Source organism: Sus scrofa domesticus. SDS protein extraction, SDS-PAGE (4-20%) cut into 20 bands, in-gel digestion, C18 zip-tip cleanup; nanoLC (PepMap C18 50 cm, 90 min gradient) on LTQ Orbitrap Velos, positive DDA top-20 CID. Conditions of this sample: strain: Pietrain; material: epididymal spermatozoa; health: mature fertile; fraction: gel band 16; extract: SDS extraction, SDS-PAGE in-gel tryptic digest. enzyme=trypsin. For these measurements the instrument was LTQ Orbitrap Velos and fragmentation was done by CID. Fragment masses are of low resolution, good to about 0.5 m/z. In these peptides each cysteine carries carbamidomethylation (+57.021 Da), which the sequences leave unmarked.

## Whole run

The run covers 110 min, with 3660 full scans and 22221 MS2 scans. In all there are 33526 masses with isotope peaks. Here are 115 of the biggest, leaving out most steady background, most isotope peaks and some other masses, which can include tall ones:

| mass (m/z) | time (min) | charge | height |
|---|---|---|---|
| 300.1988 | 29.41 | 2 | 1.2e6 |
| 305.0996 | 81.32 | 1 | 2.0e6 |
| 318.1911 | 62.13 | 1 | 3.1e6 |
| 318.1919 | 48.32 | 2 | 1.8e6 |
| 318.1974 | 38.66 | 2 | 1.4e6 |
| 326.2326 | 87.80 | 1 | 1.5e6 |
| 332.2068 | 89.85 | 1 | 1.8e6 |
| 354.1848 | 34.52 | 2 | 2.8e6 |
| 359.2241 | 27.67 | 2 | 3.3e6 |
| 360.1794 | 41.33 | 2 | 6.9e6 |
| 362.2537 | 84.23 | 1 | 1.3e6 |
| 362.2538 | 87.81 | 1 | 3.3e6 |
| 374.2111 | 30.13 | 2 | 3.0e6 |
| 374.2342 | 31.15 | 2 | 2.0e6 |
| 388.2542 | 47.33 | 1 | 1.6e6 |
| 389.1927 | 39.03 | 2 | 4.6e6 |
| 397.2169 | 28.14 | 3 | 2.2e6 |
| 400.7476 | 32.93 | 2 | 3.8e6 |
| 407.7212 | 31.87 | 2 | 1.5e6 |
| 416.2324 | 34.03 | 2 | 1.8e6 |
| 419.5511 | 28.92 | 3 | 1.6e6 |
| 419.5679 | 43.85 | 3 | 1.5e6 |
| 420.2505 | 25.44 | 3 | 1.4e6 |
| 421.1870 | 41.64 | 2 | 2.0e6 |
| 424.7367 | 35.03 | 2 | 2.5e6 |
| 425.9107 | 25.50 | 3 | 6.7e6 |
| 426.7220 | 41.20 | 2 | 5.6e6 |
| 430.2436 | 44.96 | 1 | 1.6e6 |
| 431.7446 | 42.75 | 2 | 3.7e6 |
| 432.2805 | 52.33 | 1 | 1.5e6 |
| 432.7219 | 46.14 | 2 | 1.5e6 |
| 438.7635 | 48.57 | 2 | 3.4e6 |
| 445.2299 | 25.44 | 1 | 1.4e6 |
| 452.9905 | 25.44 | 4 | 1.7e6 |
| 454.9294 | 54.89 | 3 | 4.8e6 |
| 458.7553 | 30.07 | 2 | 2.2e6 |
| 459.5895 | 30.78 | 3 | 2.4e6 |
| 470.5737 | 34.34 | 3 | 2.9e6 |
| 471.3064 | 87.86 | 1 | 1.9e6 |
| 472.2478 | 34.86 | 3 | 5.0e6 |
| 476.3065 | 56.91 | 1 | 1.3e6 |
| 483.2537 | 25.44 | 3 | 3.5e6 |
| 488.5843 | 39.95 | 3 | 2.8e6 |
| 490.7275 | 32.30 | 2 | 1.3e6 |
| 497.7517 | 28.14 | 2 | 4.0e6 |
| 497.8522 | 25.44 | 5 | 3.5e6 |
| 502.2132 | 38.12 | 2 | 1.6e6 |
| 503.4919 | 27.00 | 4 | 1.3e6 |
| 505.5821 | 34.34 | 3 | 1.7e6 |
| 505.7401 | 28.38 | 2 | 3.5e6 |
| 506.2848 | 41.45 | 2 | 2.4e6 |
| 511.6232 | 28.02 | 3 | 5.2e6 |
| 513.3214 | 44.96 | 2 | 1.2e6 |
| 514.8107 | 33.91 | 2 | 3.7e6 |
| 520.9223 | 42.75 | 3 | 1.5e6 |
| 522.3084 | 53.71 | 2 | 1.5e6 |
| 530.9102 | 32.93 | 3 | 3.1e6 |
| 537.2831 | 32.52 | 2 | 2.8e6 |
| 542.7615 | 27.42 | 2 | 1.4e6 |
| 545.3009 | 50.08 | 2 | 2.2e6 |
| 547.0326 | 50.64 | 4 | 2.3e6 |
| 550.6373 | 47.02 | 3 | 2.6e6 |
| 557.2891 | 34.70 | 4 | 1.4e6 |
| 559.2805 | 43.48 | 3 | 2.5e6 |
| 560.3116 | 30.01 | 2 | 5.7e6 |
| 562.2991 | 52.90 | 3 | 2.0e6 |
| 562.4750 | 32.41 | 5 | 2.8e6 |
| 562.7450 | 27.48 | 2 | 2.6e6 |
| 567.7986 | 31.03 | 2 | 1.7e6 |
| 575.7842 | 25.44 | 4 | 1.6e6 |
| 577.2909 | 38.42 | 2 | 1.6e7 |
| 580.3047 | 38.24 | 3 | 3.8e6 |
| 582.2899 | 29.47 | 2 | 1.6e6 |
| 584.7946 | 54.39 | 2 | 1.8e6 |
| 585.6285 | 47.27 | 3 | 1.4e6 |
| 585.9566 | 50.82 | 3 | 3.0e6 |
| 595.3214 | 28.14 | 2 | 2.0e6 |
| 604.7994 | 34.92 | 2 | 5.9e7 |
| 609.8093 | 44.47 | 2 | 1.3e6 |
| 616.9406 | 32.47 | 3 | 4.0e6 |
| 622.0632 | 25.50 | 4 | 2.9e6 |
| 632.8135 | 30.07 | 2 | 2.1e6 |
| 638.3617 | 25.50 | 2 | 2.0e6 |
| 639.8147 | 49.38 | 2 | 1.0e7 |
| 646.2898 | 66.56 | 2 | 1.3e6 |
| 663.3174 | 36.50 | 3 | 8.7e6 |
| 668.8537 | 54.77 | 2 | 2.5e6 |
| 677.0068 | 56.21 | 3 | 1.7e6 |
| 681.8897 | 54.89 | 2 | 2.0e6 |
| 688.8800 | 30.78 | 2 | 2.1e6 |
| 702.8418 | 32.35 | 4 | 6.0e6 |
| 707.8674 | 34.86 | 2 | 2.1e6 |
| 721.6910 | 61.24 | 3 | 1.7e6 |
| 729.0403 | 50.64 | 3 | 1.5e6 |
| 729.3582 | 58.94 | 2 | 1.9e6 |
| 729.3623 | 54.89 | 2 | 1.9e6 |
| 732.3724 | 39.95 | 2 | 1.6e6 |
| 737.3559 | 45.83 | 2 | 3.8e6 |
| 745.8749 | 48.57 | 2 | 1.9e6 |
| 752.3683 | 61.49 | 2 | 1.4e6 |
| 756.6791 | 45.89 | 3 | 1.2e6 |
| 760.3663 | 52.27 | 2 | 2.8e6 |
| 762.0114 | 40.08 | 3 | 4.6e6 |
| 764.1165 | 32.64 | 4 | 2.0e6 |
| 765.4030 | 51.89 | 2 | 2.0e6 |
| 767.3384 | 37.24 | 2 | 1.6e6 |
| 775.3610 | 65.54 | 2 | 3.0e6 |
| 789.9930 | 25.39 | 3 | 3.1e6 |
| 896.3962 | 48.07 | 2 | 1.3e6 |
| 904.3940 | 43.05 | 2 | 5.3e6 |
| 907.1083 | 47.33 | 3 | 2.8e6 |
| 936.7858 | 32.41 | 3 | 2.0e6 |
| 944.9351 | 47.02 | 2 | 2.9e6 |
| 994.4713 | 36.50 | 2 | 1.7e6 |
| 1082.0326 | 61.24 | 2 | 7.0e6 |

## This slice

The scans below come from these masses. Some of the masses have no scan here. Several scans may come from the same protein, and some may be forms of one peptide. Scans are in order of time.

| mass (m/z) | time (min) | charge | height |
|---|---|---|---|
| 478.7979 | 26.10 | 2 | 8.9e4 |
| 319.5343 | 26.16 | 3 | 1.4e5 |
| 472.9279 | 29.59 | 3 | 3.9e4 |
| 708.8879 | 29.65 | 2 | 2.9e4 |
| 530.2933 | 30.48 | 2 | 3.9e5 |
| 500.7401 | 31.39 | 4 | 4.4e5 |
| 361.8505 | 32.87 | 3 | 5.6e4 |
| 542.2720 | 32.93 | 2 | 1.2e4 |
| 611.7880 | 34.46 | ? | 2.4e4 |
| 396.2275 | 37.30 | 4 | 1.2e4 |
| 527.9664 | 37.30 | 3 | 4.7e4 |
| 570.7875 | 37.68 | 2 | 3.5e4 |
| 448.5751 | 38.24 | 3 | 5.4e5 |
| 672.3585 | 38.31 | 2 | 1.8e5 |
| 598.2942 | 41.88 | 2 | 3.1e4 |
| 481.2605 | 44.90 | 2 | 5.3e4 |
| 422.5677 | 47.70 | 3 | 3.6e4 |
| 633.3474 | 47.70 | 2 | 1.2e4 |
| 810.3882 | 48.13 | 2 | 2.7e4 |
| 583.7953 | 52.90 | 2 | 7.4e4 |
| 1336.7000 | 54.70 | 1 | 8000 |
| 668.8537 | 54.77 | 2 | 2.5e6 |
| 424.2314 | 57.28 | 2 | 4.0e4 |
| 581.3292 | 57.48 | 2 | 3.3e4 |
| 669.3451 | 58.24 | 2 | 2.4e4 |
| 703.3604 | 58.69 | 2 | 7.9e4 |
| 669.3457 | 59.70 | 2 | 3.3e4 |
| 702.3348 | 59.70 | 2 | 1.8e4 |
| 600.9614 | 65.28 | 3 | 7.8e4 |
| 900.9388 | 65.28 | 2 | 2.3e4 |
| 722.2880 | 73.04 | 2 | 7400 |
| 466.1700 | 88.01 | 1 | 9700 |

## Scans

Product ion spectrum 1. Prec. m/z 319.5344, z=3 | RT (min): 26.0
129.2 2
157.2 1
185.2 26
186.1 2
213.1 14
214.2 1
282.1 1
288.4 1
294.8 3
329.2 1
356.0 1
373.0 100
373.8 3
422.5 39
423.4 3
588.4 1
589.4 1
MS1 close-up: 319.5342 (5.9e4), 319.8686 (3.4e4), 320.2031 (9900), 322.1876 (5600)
Marked peaks: 588.4: y5 | 294.8: y5^2 | 373.0: y7^2 | 422.5: y8^2 | 213.1: b2 | 185.2: b4^2 or a2
Leading candidate: IVGVGDKIR
ID confidence: 99%
Competing matches: none close
Source protein: ATP synthase subunit gamma (ATP5C1, A0A0B8RW24)

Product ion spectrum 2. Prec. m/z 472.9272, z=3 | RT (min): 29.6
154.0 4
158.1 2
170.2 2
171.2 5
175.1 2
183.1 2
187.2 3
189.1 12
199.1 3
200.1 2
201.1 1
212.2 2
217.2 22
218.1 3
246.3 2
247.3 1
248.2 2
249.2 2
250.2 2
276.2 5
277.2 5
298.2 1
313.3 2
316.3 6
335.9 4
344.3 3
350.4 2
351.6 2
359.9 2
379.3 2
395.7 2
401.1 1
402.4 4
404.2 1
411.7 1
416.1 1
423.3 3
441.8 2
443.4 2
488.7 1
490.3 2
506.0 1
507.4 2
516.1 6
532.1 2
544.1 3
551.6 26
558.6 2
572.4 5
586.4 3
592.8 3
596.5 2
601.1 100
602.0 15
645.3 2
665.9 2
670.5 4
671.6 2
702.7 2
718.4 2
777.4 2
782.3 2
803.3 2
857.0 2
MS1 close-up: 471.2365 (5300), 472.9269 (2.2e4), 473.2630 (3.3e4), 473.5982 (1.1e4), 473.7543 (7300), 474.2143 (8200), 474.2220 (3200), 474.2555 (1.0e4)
Marked peaks: 246.3: y2 | 402.4: y8^2 | 516.1: y10^2 | 551.6: y11^2 | 601.1: y12^2 | 217.2: b2 | 199.1: b2-18 | 189.1: a2
Leading candidate: SEVANLTAAGKEVK
ID confidence: 99%
Competing matches: none close
Source protein: ATP synthase subunit gamma (ATP5C1, A0A0B8RW24)

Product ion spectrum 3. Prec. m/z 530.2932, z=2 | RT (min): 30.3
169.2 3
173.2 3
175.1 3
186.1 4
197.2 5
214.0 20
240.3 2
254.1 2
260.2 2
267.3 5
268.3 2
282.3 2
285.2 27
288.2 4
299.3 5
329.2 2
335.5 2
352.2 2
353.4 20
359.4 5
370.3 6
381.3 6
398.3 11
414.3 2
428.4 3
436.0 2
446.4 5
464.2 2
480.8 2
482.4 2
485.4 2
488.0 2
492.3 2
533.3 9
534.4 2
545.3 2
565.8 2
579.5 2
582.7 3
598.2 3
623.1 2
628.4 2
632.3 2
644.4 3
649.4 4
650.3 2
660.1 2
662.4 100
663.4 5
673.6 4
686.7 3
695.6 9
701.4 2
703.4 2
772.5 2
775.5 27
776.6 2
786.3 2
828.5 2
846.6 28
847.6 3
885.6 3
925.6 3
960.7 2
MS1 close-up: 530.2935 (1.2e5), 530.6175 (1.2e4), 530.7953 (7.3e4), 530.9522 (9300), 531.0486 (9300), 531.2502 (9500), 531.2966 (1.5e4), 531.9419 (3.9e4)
Marked peaks: 175.1: y1 | 288.2: y2 | 359.4: y3 | 446.4: y4 | 533.3: y5 | 662.4: y6 | 775.5: y7 | 846.6: y8 | 214.0: b2 | 285.2: b3 | 398.3: b4 | 772.5: b8 | 885.6: b9 | 644.4: y6-18 | 828.5: y8-18 | 197.2: b2-17 | 381.3: b4-17 | 186.1: a2 | 370.3: a4 | 534.4: y5 iso1 | 663.4: y6 iso1 | 776.6: y7 iso1 | 847.6: y8 iso1
Leading candidate: VNAIESSAIR
ID confidence: 99%
Competing matches: none close
Source protein: Serine/threonine-protein phosphatase with EF-hands (PPEF1, A0A8D1HS82)

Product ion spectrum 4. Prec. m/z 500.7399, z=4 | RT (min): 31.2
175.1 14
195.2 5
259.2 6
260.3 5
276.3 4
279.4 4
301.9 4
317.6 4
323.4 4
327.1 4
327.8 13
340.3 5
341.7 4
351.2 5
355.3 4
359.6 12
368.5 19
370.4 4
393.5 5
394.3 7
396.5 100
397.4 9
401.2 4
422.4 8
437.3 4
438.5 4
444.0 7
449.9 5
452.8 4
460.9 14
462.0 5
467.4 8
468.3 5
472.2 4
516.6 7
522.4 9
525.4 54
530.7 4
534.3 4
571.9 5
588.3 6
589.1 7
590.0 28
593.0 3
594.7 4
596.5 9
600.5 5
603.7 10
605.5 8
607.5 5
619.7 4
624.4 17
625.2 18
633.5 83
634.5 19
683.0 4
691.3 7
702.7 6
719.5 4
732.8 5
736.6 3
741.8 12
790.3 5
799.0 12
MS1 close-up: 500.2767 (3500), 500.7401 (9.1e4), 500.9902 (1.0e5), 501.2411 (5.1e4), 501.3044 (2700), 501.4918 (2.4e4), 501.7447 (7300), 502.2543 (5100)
Marked peaks: none made
Leading candidate: no reliable match

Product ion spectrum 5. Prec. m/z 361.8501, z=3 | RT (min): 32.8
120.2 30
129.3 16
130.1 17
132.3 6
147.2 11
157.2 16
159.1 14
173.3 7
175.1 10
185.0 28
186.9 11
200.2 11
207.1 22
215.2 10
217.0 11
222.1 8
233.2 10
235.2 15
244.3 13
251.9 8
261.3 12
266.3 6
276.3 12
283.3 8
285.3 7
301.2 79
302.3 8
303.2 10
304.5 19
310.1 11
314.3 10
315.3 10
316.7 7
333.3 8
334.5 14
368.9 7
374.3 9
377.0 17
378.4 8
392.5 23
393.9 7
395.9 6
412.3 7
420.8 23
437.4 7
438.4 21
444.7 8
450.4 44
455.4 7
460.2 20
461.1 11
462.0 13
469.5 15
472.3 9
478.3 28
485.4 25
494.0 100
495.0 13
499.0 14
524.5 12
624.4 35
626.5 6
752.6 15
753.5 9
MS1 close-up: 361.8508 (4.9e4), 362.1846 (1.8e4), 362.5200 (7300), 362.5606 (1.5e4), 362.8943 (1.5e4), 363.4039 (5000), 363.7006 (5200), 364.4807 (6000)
Marked peaks: 147.2: y1 | 244.3: y2 | 301.2: y3 | 438.4: y4 | 624.4: y5 | 752.6: y6 | 377.0: y6^2 | 251.9: y6^3 | 450.4: y7^2 | 494.0: y8^2 | 185.0: b2 | 392.5: b6^2 | 420.8: b7^2 | 469.5: b8^2 | 283.3: y3-18 | 314.3: b3-18 | 157.2: a2 | 120.2: immonium F | 159.1: immonium W | 753.5: y6 iso1
Leading candidate: PSFQWHGPK
ID confidence: 99%
Competing matches: none close
Source protein: Zona pellucida-binding protein 1 (ZPBP, Q29108)

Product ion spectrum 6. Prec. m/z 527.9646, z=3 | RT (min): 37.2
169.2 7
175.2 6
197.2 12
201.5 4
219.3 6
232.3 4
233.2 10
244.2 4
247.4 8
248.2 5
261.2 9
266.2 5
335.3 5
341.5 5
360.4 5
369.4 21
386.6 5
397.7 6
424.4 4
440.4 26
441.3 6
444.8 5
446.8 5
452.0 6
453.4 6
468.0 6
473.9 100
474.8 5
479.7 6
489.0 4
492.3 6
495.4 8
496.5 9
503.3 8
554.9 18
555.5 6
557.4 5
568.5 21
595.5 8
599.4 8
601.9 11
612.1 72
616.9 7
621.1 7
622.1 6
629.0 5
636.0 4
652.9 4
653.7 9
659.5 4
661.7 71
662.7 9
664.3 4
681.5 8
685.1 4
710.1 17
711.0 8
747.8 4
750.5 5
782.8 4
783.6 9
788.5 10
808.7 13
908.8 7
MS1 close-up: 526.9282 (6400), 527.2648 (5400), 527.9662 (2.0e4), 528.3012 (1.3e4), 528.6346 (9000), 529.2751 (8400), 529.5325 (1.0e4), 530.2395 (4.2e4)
Marked peaks: 175.2: y1 | 232.3: y2 | 369.4: y3 | 440.4: y4 | 568.5: y5 | 681.5: y6 | 554.9: y10^2 | 612.1: y11^2 | 661.7: y12^2 | 710.1: y13^2 | 473.9: y13^3 | 261.2: b2 | 360.4: b3 | 788.5: b7 | 233.2: a2 | 441.3: y4 iso1
Leading candidate: YPVNSINILKAHGR
ID confidence: 99%
Competing matches: none close
Source protein: T-complex protein 1 subunit alpha (A0A8D1D132)

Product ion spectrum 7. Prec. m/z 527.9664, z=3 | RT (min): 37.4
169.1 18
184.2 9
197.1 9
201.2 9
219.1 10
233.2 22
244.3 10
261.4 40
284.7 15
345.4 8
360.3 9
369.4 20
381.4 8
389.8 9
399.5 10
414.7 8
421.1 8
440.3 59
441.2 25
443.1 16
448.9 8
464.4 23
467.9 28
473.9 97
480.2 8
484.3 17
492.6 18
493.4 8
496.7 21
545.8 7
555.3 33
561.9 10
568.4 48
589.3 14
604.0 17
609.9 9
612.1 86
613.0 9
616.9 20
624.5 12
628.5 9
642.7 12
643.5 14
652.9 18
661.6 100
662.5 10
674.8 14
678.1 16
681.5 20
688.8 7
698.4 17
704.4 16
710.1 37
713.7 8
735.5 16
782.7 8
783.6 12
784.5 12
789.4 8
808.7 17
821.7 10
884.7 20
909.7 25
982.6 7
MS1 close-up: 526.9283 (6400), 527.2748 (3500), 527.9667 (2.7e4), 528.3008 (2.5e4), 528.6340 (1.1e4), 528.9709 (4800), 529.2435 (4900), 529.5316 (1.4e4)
The same precursor as scan 6 and at about the same time. The peaks in common include that scan's y4, y5, y6, y10^2, y11^2, y12^2, y13^2 and y13^3.
Marked peaks: 369.4: y3 | 440.3: y4 | 568.4: y5 | 681.5: y6 | 555.3: y10^2 | 612.1: y11^2 | 661.6: y12^2 | 710.1: y13^2 | 473.9: y13^3 | 261.4: b2 | 360.3: b3 | 704.4: b13^2 | 545.8: y10-18^2 | 233.2: a2
Leading candidate: YPVNSINILKAHGR
ID confidence: 99%
Competing matches: none close
Source protein: T-complex protein 1 subunit alpha (A0A8D1D132)

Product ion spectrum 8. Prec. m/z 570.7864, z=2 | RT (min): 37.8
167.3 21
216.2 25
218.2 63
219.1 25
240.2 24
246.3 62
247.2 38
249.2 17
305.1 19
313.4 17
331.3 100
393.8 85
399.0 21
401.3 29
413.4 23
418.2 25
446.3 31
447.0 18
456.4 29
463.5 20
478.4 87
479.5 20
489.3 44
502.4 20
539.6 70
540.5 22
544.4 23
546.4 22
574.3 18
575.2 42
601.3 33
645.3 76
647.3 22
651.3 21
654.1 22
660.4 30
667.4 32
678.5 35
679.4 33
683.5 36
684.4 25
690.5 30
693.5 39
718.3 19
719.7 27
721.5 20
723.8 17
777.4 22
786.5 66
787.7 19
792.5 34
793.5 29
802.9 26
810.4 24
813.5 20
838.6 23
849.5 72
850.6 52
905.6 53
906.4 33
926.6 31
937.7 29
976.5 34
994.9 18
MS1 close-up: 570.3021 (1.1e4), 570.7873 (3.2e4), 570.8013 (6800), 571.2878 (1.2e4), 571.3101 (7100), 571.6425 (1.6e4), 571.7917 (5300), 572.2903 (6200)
Marked peaks: 218.2: y2 | 331.3: y3 | 478.4: y4 | 678.5: y6 | 792.5: y7 | 849.5: y8 | 810.4: b7 | 660.4: y6-18 | 574.3: b5-18 | 645.3: b6-18 | 976.5: b9-18 | 479.5: y4 iso1
Leading candidate: QYGNEAFLAK
ID confidence: 95%
Competing matches: none close
Source protein: T-complex protein 1 subunit theta (A0A480YFM9)

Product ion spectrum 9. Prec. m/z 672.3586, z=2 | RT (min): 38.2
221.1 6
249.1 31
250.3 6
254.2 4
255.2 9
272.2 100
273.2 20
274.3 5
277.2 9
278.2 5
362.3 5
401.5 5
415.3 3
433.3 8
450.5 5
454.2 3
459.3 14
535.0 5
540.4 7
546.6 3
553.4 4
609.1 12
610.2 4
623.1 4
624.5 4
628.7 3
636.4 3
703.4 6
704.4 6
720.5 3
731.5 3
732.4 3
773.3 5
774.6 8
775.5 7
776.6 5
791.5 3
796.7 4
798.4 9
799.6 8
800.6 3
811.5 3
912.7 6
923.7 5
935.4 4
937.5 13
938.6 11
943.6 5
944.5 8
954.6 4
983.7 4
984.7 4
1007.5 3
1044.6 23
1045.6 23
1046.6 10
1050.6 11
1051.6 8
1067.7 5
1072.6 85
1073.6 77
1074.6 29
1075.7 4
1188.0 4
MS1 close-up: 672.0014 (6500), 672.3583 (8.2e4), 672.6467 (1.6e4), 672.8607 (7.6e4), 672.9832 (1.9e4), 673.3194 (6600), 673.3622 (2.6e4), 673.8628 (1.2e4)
Marked peaks: 272.2: y2 | 720.5: y5 | 791.5: y6 | 954.6: y7 | 1067.7: y8 | 277.2: b2 | 553.4: b4 | 624.5: b5 | 943.6: b7 | 1072.6: b8 | 254.2: y2-18 | 255.2: y2-17 | 540.4: y4-17 | 703.4: y5-17 | 937.5: y7-17 | 1050.6: y8-17 | 249.1: a2 | 362.3: a3 | 1044.6: a8 | 1051.6: y8-17 iso1
Leading candidate: YIIYAYREPR
ID confidence: 99%
Competing matches: none close
Source protein: Zona pellucida-binding protein 1 (ZPBP, Q29108)

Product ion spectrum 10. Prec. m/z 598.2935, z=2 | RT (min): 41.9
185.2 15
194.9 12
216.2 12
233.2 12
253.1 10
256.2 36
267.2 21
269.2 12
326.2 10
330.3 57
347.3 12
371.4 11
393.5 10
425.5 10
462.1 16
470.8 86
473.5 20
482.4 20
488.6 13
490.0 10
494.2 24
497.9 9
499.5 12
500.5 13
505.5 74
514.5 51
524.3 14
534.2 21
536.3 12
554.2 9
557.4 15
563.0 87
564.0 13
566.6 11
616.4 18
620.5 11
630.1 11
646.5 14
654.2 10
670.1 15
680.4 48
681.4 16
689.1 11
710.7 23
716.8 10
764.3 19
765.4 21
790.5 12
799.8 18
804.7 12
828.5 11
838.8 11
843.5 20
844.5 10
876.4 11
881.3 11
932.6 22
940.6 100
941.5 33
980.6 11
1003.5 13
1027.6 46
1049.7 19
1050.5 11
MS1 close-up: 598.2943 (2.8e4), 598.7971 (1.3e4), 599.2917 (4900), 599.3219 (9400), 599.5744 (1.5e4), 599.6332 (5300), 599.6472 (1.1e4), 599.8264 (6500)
Marked peaks: 494.2: y4 | 680.4: y5 | 843.5: y6 | 940.6: y7 | 470.8: y7^2 | 1027.6: y8 | 514.5: y8^2 | 563.0: y9^2 | 256.2: b3 | 505.5: y8-18^2 | 681.4: y5 iso1 | 844.5: y6 iso1 | 941.5: y7 iso1
Leading candidate: APSPYWTM[+15.9949]VK
ID confidence: 99%
Competing matches: none close
Source protein: PDZ domain containing 9 (PDZD9, I3LN27)

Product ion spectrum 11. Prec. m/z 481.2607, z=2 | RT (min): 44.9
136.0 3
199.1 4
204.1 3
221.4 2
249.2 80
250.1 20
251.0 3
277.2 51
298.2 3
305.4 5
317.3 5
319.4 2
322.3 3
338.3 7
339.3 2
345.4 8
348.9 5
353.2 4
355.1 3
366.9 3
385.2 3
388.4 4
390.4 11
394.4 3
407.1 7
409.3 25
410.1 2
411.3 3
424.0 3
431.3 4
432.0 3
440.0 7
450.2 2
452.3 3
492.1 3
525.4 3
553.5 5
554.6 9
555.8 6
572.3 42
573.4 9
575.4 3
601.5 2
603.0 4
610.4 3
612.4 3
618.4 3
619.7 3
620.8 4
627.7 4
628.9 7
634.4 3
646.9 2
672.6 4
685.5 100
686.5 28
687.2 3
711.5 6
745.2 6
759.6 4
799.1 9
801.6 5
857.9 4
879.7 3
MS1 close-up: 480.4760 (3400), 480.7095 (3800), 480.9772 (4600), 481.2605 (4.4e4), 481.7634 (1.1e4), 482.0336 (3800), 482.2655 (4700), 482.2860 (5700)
Compared with scan 9, the neutral mass is about 382.20 Da lighter. The peaks in common include scan 9's b2 and b4. Shifted by that mass: scan 9's y5 to 338.3 (y2 here), y6 to 409.3 (y3 here), y7 to 572.3 (y4 here), y8 to 685.5 (y5 here).
Marked peaks: 338.3: y2 | 409.3: y3 | 572.3: y4 | 685.5: y5 | 277.2: b2 | 390.4: b3 | 553.5: b4 | 249.2: a2 | 525.4: a4 | 759.6: a6 | 573.4: y4 iso1 | 686.5: y5 iso1
Leading candidate: YIIYAYR
ID confidence: 85%
Competing matches: none close
Source protein: Zona pellucida-binding protein 1 (ZPBP, Q29108)

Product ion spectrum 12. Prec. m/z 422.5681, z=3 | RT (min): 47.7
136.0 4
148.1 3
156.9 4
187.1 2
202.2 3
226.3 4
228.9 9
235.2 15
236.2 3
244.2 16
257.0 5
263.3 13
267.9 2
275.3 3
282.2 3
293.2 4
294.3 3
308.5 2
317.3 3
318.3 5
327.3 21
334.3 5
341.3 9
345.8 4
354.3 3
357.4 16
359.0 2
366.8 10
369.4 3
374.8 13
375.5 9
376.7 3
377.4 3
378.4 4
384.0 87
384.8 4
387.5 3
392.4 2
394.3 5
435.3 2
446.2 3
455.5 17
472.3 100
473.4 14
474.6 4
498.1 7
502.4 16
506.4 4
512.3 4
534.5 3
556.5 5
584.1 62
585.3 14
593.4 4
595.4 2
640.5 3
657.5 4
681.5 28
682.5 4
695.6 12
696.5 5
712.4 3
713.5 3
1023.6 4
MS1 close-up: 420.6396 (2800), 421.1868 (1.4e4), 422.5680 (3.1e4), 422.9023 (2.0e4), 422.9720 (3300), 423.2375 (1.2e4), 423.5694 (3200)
Marked peaks: 244.2: y2 | 357.4: y3 | 472.3: y4 | 293.2: y5^2 | 366.8: y6^2 | 502.4: y8^2 | 584.1: y9^2 | 263.3: b2 | 534.5: b4 | 681.5: b5 | 341.3: b5^2 | 455.5: b7^2 | 226.3: y2-18 | 384.0: y9-18^3 | 235.2: a2 | 136.0: immonium Y | 473.4: y4 iso1 | 682.5: b5 iso1
Leading candidate: VYRDFIDIPK
ID confidence: 99%
Competing matches: none close
Source protein: PDZ domain containing 9 (PDZD9, I3LN27)

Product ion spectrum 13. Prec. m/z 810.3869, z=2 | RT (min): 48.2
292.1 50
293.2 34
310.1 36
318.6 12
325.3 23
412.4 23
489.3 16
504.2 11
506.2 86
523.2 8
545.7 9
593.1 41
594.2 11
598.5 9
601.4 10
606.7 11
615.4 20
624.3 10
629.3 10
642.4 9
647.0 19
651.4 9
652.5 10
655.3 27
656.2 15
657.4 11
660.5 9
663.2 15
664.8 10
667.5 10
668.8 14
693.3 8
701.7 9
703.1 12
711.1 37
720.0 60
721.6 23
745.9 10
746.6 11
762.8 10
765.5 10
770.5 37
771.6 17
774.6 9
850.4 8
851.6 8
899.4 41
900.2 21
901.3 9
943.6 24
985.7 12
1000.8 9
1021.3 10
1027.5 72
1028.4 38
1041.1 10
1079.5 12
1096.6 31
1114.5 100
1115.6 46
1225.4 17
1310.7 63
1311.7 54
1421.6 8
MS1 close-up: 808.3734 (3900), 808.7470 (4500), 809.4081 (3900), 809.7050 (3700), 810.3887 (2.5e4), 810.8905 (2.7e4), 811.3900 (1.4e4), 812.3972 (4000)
Marked peaks: 310.1: y2 | 506.2: y4 | 593.1: y5 | 850.4: y7 | 770.5: b6 | 899.4: b7 | 1027.5: b8 | 1114.5: b9 | 1310.7: b11 | 292.1: y2-18 | 489.3: y4-17 | 1421.6: b12-17 | 629.3: a5 | 720.0: b12^2 or y12-18^2 | 594.2: y5 iso1 | 771.6: b6 iso1 | 900.2: b7 iso1 | 1028.4: b8 iso1 | 1115.6: b9 iso1 | 1311.7: b11 iso1
Leading candidate: YLHENLEQSPVQY
ID confidence: 99%
Competing matches: none close
Source protein: Saccharopine dehydrogenase-like oxidoreductase (SCCPDH, A0A4X1T7E3)

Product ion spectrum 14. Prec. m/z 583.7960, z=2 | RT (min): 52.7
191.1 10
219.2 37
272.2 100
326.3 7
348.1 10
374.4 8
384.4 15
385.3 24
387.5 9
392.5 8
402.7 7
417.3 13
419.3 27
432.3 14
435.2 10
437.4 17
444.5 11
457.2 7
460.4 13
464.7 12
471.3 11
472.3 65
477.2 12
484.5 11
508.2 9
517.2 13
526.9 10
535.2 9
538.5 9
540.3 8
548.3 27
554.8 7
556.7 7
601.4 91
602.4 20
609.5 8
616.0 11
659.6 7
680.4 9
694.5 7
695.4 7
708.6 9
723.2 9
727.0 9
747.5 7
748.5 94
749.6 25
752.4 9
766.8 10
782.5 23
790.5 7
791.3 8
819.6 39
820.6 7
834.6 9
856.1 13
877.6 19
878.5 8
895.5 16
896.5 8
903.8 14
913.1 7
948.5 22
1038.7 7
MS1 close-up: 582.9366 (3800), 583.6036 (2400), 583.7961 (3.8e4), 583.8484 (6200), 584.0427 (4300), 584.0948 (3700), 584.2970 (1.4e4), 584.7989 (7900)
Marked peaks: 272.2: y2 | 385.3: y3 | 472.3: y4 | 601.4: y5 | 748.5: y6 | 819.6: y7 | 948.5: y8 | 219.2: b2 | 348.1: b3 | 419.3: b4 | 695.4: b6 | 782.5: b7 | 895.5: b8 | 548.3: b5-18 | 877.6: b8-18 | 602.4: y5 iso1 | 749.6: y6 iso1 | 820.6: y7 iso1 | 878.5: b8-18 iso1 | 896.5: b8 iso1
Leading candidate: FAEAFESIPR
ID confidence: 99%
Competing matches: none close
Source protein: T-complex protein 1 subunit theta (A0A480YFM9)

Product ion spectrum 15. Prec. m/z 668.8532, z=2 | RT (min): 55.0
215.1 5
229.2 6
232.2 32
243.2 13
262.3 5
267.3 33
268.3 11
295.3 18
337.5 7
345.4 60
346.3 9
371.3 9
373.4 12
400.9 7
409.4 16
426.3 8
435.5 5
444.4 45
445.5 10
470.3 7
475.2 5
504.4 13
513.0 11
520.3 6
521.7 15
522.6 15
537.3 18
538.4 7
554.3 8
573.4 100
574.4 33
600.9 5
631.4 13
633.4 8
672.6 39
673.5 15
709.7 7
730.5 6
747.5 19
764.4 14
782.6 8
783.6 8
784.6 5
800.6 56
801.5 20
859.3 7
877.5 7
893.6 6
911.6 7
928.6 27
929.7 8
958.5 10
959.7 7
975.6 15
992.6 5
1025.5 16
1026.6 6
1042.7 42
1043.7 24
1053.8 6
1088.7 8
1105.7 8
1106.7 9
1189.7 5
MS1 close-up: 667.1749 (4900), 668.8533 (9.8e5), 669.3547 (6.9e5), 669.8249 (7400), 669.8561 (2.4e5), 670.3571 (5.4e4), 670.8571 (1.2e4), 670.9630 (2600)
Marked peaks: 232.2: y2 | 345.4: y3 | 444.4: y4 | 573.4: y5 | 672.6: y6 | 800.6: y7 | 400.9: y7^2 | 928.6: y8 | 1042.7: y9 | 1189.7: y10 | 295.3: b2 | 409.4: b3 | 537.3: b4 | 764.4: b6 | 893.6: b7 | 992.6: b8 | 1105.7: b9 | 215.1: y2-17 | 426.3: y4-18 | 782.6: y7-18 | 911.6: y8-17 | 1025.5: y9-17 | 513.0: y9-18^2 | 520.3: b4-17 | 747.5: b6-17 | 975.6: b8-17 | 1088.7: b9-17 | 267.3: a2 | 445.5: y4 iso1 | 538.4: b4 iso1 | 574.4: y5 iso1 | 673.5: y6 iso1 | 801.5: y7 iso1 | 929.7: y8 iso1 | 1026.6: y9-17 iso1 | 1043.7: y9 iso1
Leading candidate: FFNQQVEVLGR
ID confidence: 99%
Competing matches: none close
Source protein: Zona pellucida-binding protein 1 (ZPBP, Q29108)

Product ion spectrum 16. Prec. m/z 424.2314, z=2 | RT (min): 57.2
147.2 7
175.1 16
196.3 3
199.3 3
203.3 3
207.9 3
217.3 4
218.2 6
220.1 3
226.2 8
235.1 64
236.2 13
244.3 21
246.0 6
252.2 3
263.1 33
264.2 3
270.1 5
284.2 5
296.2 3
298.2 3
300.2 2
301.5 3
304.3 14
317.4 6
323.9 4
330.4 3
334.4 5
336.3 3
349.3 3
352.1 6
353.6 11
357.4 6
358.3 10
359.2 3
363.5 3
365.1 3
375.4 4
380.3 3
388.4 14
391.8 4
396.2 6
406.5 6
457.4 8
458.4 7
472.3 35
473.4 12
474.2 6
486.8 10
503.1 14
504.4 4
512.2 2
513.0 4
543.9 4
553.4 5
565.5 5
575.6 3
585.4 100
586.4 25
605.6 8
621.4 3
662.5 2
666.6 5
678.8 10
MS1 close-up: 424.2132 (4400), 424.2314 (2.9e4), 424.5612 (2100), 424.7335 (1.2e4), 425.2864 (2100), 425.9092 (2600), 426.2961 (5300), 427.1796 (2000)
Relative to scan 12, the neutral mass is about 418.23 Da lighter. The peaks in common include scan 12's y2, y3 and y4. Shifted by that mass: that scan's b5 to 263.1 (b2 here).
Marked peaks: 147.2: y1 | 244.3: y2 | 357.4: y3 | 472.3: y4 | 585.4: y5 | 263.1: b2 | 358.3: b3-18 | 235.1: a2 | 359.2: b3-18 iso1 | 473.4: y4 iso1
Leading candidate: DFIDIPK
ID confidence: 99%
Competing matches: none close
Source protein: PDZ domain containing 9 (PDZD9, I3LN27)

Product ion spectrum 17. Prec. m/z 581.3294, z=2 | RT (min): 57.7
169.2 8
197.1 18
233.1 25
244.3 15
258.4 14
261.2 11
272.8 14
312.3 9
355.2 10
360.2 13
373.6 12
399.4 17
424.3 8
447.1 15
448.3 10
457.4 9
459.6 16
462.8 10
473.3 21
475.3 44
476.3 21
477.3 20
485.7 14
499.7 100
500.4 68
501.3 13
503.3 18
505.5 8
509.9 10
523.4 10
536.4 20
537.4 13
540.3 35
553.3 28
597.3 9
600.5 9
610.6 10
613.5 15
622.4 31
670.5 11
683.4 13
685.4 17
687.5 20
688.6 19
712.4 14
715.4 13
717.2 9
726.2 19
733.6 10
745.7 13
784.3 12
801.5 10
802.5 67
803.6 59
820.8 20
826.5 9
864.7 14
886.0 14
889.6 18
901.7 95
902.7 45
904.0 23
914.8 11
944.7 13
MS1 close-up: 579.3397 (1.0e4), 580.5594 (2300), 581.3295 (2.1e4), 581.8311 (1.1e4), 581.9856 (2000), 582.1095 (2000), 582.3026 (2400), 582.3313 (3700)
Against scan 6, the neutral mass is about 420.23 Da lighter. Shared peaks include scan 6's b2 and b3. Shifted by that mass, divided by the ion's charge: that scan's y13^2 to 499.7 (y9^2 here).
Marked peaks: 600.5: y5 | 687.5: y6 | 802.5: y7 | 901.7: y8 | 499.7: y9^2 | 261.2: b2 | 360.2: b3 | 475.3: b4 | 233.1: a2 | 902.7: y8 iso1
Leading candidate: YPVN[+0.9840]SINILK
ID confidence: 95%
Competing matches: none close
Source protein: T-complex protein 1 subunit alpha (A0A8D1D132)

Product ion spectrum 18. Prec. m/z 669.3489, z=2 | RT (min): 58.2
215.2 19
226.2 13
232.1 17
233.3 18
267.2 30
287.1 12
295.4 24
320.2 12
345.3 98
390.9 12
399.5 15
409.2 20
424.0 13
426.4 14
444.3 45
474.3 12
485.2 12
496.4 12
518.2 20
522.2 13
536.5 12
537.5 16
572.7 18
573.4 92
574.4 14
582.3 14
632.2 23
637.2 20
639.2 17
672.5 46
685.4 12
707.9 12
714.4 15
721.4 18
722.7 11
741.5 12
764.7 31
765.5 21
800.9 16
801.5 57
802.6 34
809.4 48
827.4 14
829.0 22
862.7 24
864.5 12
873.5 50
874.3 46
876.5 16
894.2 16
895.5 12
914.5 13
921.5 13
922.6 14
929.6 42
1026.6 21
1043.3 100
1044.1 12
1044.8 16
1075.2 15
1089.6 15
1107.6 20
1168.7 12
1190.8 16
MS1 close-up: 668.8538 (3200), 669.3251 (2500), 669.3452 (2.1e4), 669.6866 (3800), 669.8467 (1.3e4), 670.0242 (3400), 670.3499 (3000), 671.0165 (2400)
Compared with scan 15, this peptide measures about 0.99 Da heavier. Shared peaks include that scan's b3, y2, y3, y4, y5 and y6.
Marked peaks: 232.1: y2 | 345.3: y3 | 444.3: y4 | 573.4: y5 | 672.5: y6 | 801.5: y7 | 929.6: y8 | 1190.8: y10 | 409.2: b3 | 215.2: y2-17 | 426.4: y4-18 | 1026.6: y9-17 | 876.5: b7-18 | 1089.6: b9-17 | 267.2: a2 | 574.4: y5 iso1 | 802.6: y7 iso1
Leading candidate: FFNQQ[+0.9840]VEVLGR
ID confidence: 90%
Competing matches: FFNQ[+0.9840]QVEVLGR - 5%
Source protein: Zona pellucida-binding protein 1 (ZPBP, Q29108)

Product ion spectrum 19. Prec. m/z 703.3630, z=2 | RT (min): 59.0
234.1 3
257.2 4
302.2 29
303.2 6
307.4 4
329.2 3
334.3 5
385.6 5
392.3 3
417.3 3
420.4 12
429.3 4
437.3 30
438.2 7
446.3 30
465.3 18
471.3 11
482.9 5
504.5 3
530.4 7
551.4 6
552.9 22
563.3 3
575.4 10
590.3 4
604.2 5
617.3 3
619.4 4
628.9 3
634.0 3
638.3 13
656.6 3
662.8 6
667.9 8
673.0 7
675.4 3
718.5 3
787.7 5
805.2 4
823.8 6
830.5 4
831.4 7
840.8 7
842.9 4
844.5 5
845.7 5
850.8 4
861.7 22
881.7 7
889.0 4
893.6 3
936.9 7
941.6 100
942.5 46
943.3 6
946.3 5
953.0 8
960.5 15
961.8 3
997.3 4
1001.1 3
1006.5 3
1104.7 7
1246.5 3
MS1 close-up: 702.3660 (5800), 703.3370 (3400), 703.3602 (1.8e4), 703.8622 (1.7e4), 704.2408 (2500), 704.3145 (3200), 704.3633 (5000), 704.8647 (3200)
Marked peaks: 446.3: y4 | 575.4: y5 | 844.5: y8 | 941.6: y9 | 471.3: y9^2 | 1104.7: y10 | 552.9: y10^2 | 638.3: y12^2 | 302.2: b3 | 465.3: b4 | 619.4: b6 | 718.5: b7 | 831.4: b8 | 960.5: b9 | 429.3: y4-17 | 437.3: a4 | 942.5: y9 iso1
Leading candidate: MGLYPGVLEPSSR
ID confidence: 99%
Competing matches: none close
Source protein: Arylsulfatase A (A0A8D1BDQ3)

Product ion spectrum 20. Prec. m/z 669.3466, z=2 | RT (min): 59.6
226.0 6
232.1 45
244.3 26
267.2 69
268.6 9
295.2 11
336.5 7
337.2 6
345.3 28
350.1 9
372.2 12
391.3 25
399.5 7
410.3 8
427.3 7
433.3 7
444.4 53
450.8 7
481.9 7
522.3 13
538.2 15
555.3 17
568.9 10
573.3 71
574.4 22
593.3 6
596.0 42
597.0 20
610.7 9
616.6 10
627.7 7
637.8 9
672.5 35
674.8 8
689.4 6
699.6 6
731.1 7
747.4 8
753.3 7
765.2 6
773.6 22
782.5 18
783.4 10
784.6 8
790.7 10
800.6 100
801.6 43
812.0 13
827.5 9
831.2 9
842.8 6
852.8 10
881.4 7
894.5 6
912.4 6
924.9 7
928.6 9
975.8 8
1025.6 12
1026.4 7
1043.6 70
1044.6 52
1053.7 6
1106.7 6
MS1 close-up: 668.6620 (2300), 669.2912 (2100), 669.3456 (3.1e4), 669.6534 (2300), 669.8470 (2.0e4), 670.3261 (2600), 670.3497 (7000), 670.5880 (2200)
Same precursor as scan 18. A modification may sit on another residue here, which would move the fragments between the two sites. Shared peaks include scan 18's y2, y3, y4, y5 and y6.
Marked peaks: 232.1: y2 | 345.3: y3 | 444.4: y4 | 573.3: y5 | 672.5: y6 | 800.6: y7 | 928.6: y8 | 1043.6: y9 | 522.3: y9^2 | 596.0: y10^2 | 295.2: b2 | 410.3: b3 | 538.2: b4 | 765.2: b6 | 894.5: b7 | 1106.7: b9 | 427.3: y4-17 | 782.5: y7-18 | 1025.6: y9-18 | 747.4: b6-18 | 267.2: a2 | 574.4: y5 iso1 | 783.4: y7-18 iso1 | 801.6: y7 iso1 | 1026.4: y9-18 iso1 | 1044.6: y9 iso1
Leading candidate: FFN[+0.9840]QQVEVLGR
ID confidence: 85%
Competing matches: FFNQ[+0.9840]QVEVLGR - 10%
Source protein: Zona pellucida-binding protein 1 (ZPBP, Q29108)

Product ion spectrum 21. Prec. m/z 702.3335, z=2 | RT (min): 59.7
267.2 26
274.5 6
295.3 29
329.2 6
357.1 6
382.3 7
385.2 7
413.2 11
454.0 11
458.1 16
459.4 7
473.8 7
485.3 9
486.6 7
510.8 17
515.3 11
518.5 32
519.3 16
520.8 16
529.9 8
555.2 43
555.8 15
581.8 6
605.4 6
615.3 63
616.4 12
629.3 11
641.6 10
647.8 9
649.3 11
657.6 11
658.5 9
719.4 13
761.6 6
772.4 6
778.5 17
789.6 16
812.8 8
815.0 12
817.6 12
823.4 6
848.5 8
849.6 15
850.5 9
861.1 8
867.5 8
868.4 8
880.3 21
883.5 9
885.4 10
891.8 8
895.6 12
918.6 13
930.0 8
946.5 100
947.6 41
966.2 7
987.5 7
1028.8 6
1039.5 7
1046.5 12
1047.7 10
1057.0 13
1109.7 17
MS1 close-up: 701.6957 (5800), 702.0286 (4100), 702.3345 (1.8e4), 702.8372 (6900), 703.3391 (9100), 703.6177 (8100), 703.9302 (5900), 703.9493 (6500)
Marked peaks: 274.5: y2 | 518.5: y4 | 615.3: y5 | 778.5: y6 | 849.6: y7 | 946.5: y8 | 473.8: y8^2 | 1109.7: y9 | 295.3: b2 | 458.1: b3 | 555.2: b4 | 789.6: b6 | 267.2: a2 | 616.4: y5 iso1 | 850.5: y7 iso1 | 947.6: y8 iso1
Leading candidate: FFYPAYPDEVR
ID confidence: 99%
Competing matches: none close
Source protein: Arylsulfatase A (A0A8D1BDQ3)

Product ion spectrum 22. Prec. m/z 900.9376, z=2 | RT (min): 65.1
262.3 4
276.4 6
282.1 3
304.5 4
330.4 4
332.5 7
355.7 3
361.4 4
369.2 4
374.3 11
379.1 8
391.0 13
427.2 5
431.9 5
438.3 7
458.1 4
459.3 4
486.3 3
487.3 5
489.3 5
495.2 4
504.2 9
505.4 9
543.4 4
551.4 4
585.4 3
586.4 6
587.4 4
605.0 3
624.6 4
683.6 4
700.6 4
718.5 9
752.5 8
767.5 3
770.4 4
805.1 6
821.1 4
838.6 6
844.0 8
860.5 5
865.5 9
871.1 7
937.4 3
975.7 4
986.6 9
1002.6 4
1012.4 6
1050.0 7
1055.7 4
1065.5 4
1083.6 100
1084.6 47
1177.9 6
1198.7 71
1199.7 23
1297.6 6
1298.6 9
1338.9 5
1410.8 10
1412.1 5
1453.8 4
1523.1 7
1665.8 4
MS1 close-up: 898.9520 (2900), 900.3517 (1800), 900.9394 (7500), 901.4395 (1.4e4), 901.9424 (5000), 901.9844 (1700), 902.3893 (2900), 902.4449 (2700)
Relative to scan 5, the neutral mass is about 717.33 Da heavier. Shared peaks include scan 5's y4, y5 and y6.
Marked peaks: 438.3: y4 | 624.6: y5 | 752.5: y6 | 986.6: y8 | 1083.6: y9 | 1198.7: y10 | 1297.6: y11 | 1410.8: y12 | 844.0: y14^2 | 262.3: b2 | 391.0: b3 | 504.2: b4 | 718.5: b6 | 1065.5: y9-18 | 374.3: b3-17 | 486.3: b4-18 | 487.3: b4-17 | 585.4: b5-18 | 586.4: b5-17 | 700.6: b6-18 | 1084.6: y9 iso1 | 1199.7: y10 iso1
Leading candidate: NFELVDPSFQWHGPK
ID confidence: 99%
Competing matches: none close
Source protein: Zona pellucida-binding protein 1 (ZPBP, Q29108)

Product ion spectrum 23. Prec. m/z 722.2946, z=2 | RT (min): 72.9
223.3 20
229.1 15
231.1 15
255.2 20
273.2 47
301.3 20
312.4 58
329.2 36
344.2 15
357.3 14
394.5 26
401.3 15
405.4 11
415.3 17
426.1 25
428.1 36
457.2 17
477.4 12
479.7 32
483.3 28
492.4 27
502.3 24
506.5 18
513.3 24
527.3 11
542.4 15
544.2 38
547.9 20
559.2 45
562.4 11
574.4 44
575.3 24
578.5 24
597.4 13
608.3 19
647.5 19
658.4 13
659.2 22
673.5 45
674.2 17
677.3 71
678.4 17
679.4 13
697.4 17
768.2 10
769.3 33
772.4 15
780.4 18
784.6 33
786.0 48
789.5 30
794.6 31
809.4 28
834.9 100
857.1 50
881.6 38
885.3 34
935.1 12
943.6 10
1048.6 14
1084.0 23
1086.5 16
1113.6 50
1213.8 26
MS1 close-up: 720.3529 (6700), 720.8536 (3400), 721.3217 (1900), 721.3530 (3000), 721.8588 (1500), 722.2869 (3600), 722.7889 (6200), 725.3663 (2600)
Marked peaks: none made
Leading candidate: no confident match

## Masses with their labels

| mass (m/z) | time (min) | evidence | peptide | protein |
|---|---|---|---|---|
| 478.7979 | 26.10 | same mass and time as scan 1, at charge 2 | IVGVGDKIR | ATP5C1 |
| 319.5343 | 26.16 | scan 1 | IVGVGDKIR | ATP5C1 |
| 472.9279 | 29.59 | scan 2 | SEVANLTAAGKEVK | ATP5C1 |
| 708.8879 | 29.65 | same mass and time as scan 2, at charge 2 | SEVANLTAAGKEVK | ATP5C1 |
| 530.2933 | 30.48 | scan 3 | VNAIESSAIR | PPEF1 |
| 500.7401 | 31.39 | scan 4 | unknown | - |
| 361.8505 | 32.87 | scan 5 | PSFQWHGPK | ZPBP |
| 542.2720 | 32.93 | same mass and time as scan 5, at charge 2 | PSFQWHGPK | ZPBP |
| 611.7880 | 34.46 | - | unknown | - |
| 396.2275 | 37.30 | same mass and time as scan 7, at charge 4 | YPVNSINILKAHGR | T-complex protein 1 subunit alpha (A0A8D1D132) |
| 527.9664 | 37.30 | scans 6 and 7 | YPVNSINILKAHGR | T-complex protein 1 subunit alpha (A0A8D1D132) |
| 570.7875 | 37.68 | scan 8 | QYGNEAFLAK | T-complex protein 1 subunit theta (A0A480YFM9) |
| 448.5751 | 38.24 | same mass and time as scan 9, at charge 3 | YIIYAYREPR | ZPBP |
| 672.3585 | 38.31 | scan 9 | YIIYAYREPR | ZPBP |
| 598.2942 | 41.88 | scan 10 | APSPYWTM[+15.9949]VK | PDZD9 |
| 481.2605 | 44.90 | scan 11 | YIIYAYR | ZPBP |
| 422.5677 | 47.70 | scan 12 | VYRDFIDIPK | PDZD9 |
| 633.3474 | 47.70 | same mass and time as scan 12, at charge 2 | VYRDFIDIPK | PDZD9 |
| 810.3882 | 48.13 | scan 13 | YLHENLEQSPVQY | SCCPDH |
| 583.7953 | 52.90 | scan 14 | FAEAFESIPR | T-complex protein 1 subunit theta (A0A480YFM9) |
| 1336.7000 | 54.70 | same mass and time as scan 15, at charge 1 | FFNQQVEVLGR | ZPBP |
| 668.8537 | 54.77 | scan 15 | FFNQQVEVLGR | ZPBP |
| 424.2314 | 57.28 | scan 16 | DFIDIPK | PDZD9 |
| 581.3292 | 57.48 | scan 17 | YPVN[+0.9840]SINILK | T-complex protein 1 subunit alpha (A0A8D1D132) |
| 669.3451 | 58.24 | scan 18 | FFNQQ[+0.9840]VEVLGR (site uncertain) | ZPBP |
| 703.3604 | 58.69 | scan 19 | MGLYPGVLEPSSR | Arylsulfatase A (A0A8D1BDQ3) |
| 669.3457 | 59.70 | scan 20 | FFN[+0.9840]QQVEVLGR (site uncertain) | ZPBP |
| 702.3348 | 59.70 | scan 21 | FFYPAYPDEVR | Arylsulfatase A (A0A8D1BDQ3) |
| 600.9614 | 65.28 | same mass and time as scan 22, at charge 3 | NFELVDPSFQWHGPK | ZPBP |
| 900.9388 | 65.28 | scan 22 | NFELVDPSFQWHGPK | ZPBP |
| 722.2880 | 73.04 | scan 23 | unknown | - |
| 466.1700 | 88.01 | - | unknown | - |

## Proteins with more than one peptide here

- Scans 1 and 2: 2 peptides of ATP synthase subunit gamma (ATP5C1, A0A0B8RW24). These scans cover residues 116-138 of its 298 residues.
- Scans 5, 9, 11, 15, 18, 20 and 22: 5 peptides of Zona pellucida-binding protein 1 (ZPBP, Q29108). These scans cover residues 92-106, 158-167 and 268-278 of its 350 residues.
- Scans 6, 7 and 17: 2 peptides of T-complex protein 1 subunit alpha (A0A8D1D132). These scans cover residues 193-206 of its 559 residues.
- Scans 8 and 14: 2 peptides of T-complex protein 1 subunit theta (A0A480YFM9). These scans cover residues 172-181 and 449-458 of its 556 residues.
- Scans 10, 12 and 16: 3 peptides of PDZ domain containing 9 (PDZD9, I3LN27). These scans cover residues 106-115 and 217-226 of its 263 residues.
- Scans 19 and 21: 2 peptides of Arylsulfatase A (A0A8D1BDQ3). These scans cover residues 85-97 and 374-384 of its 519 residues.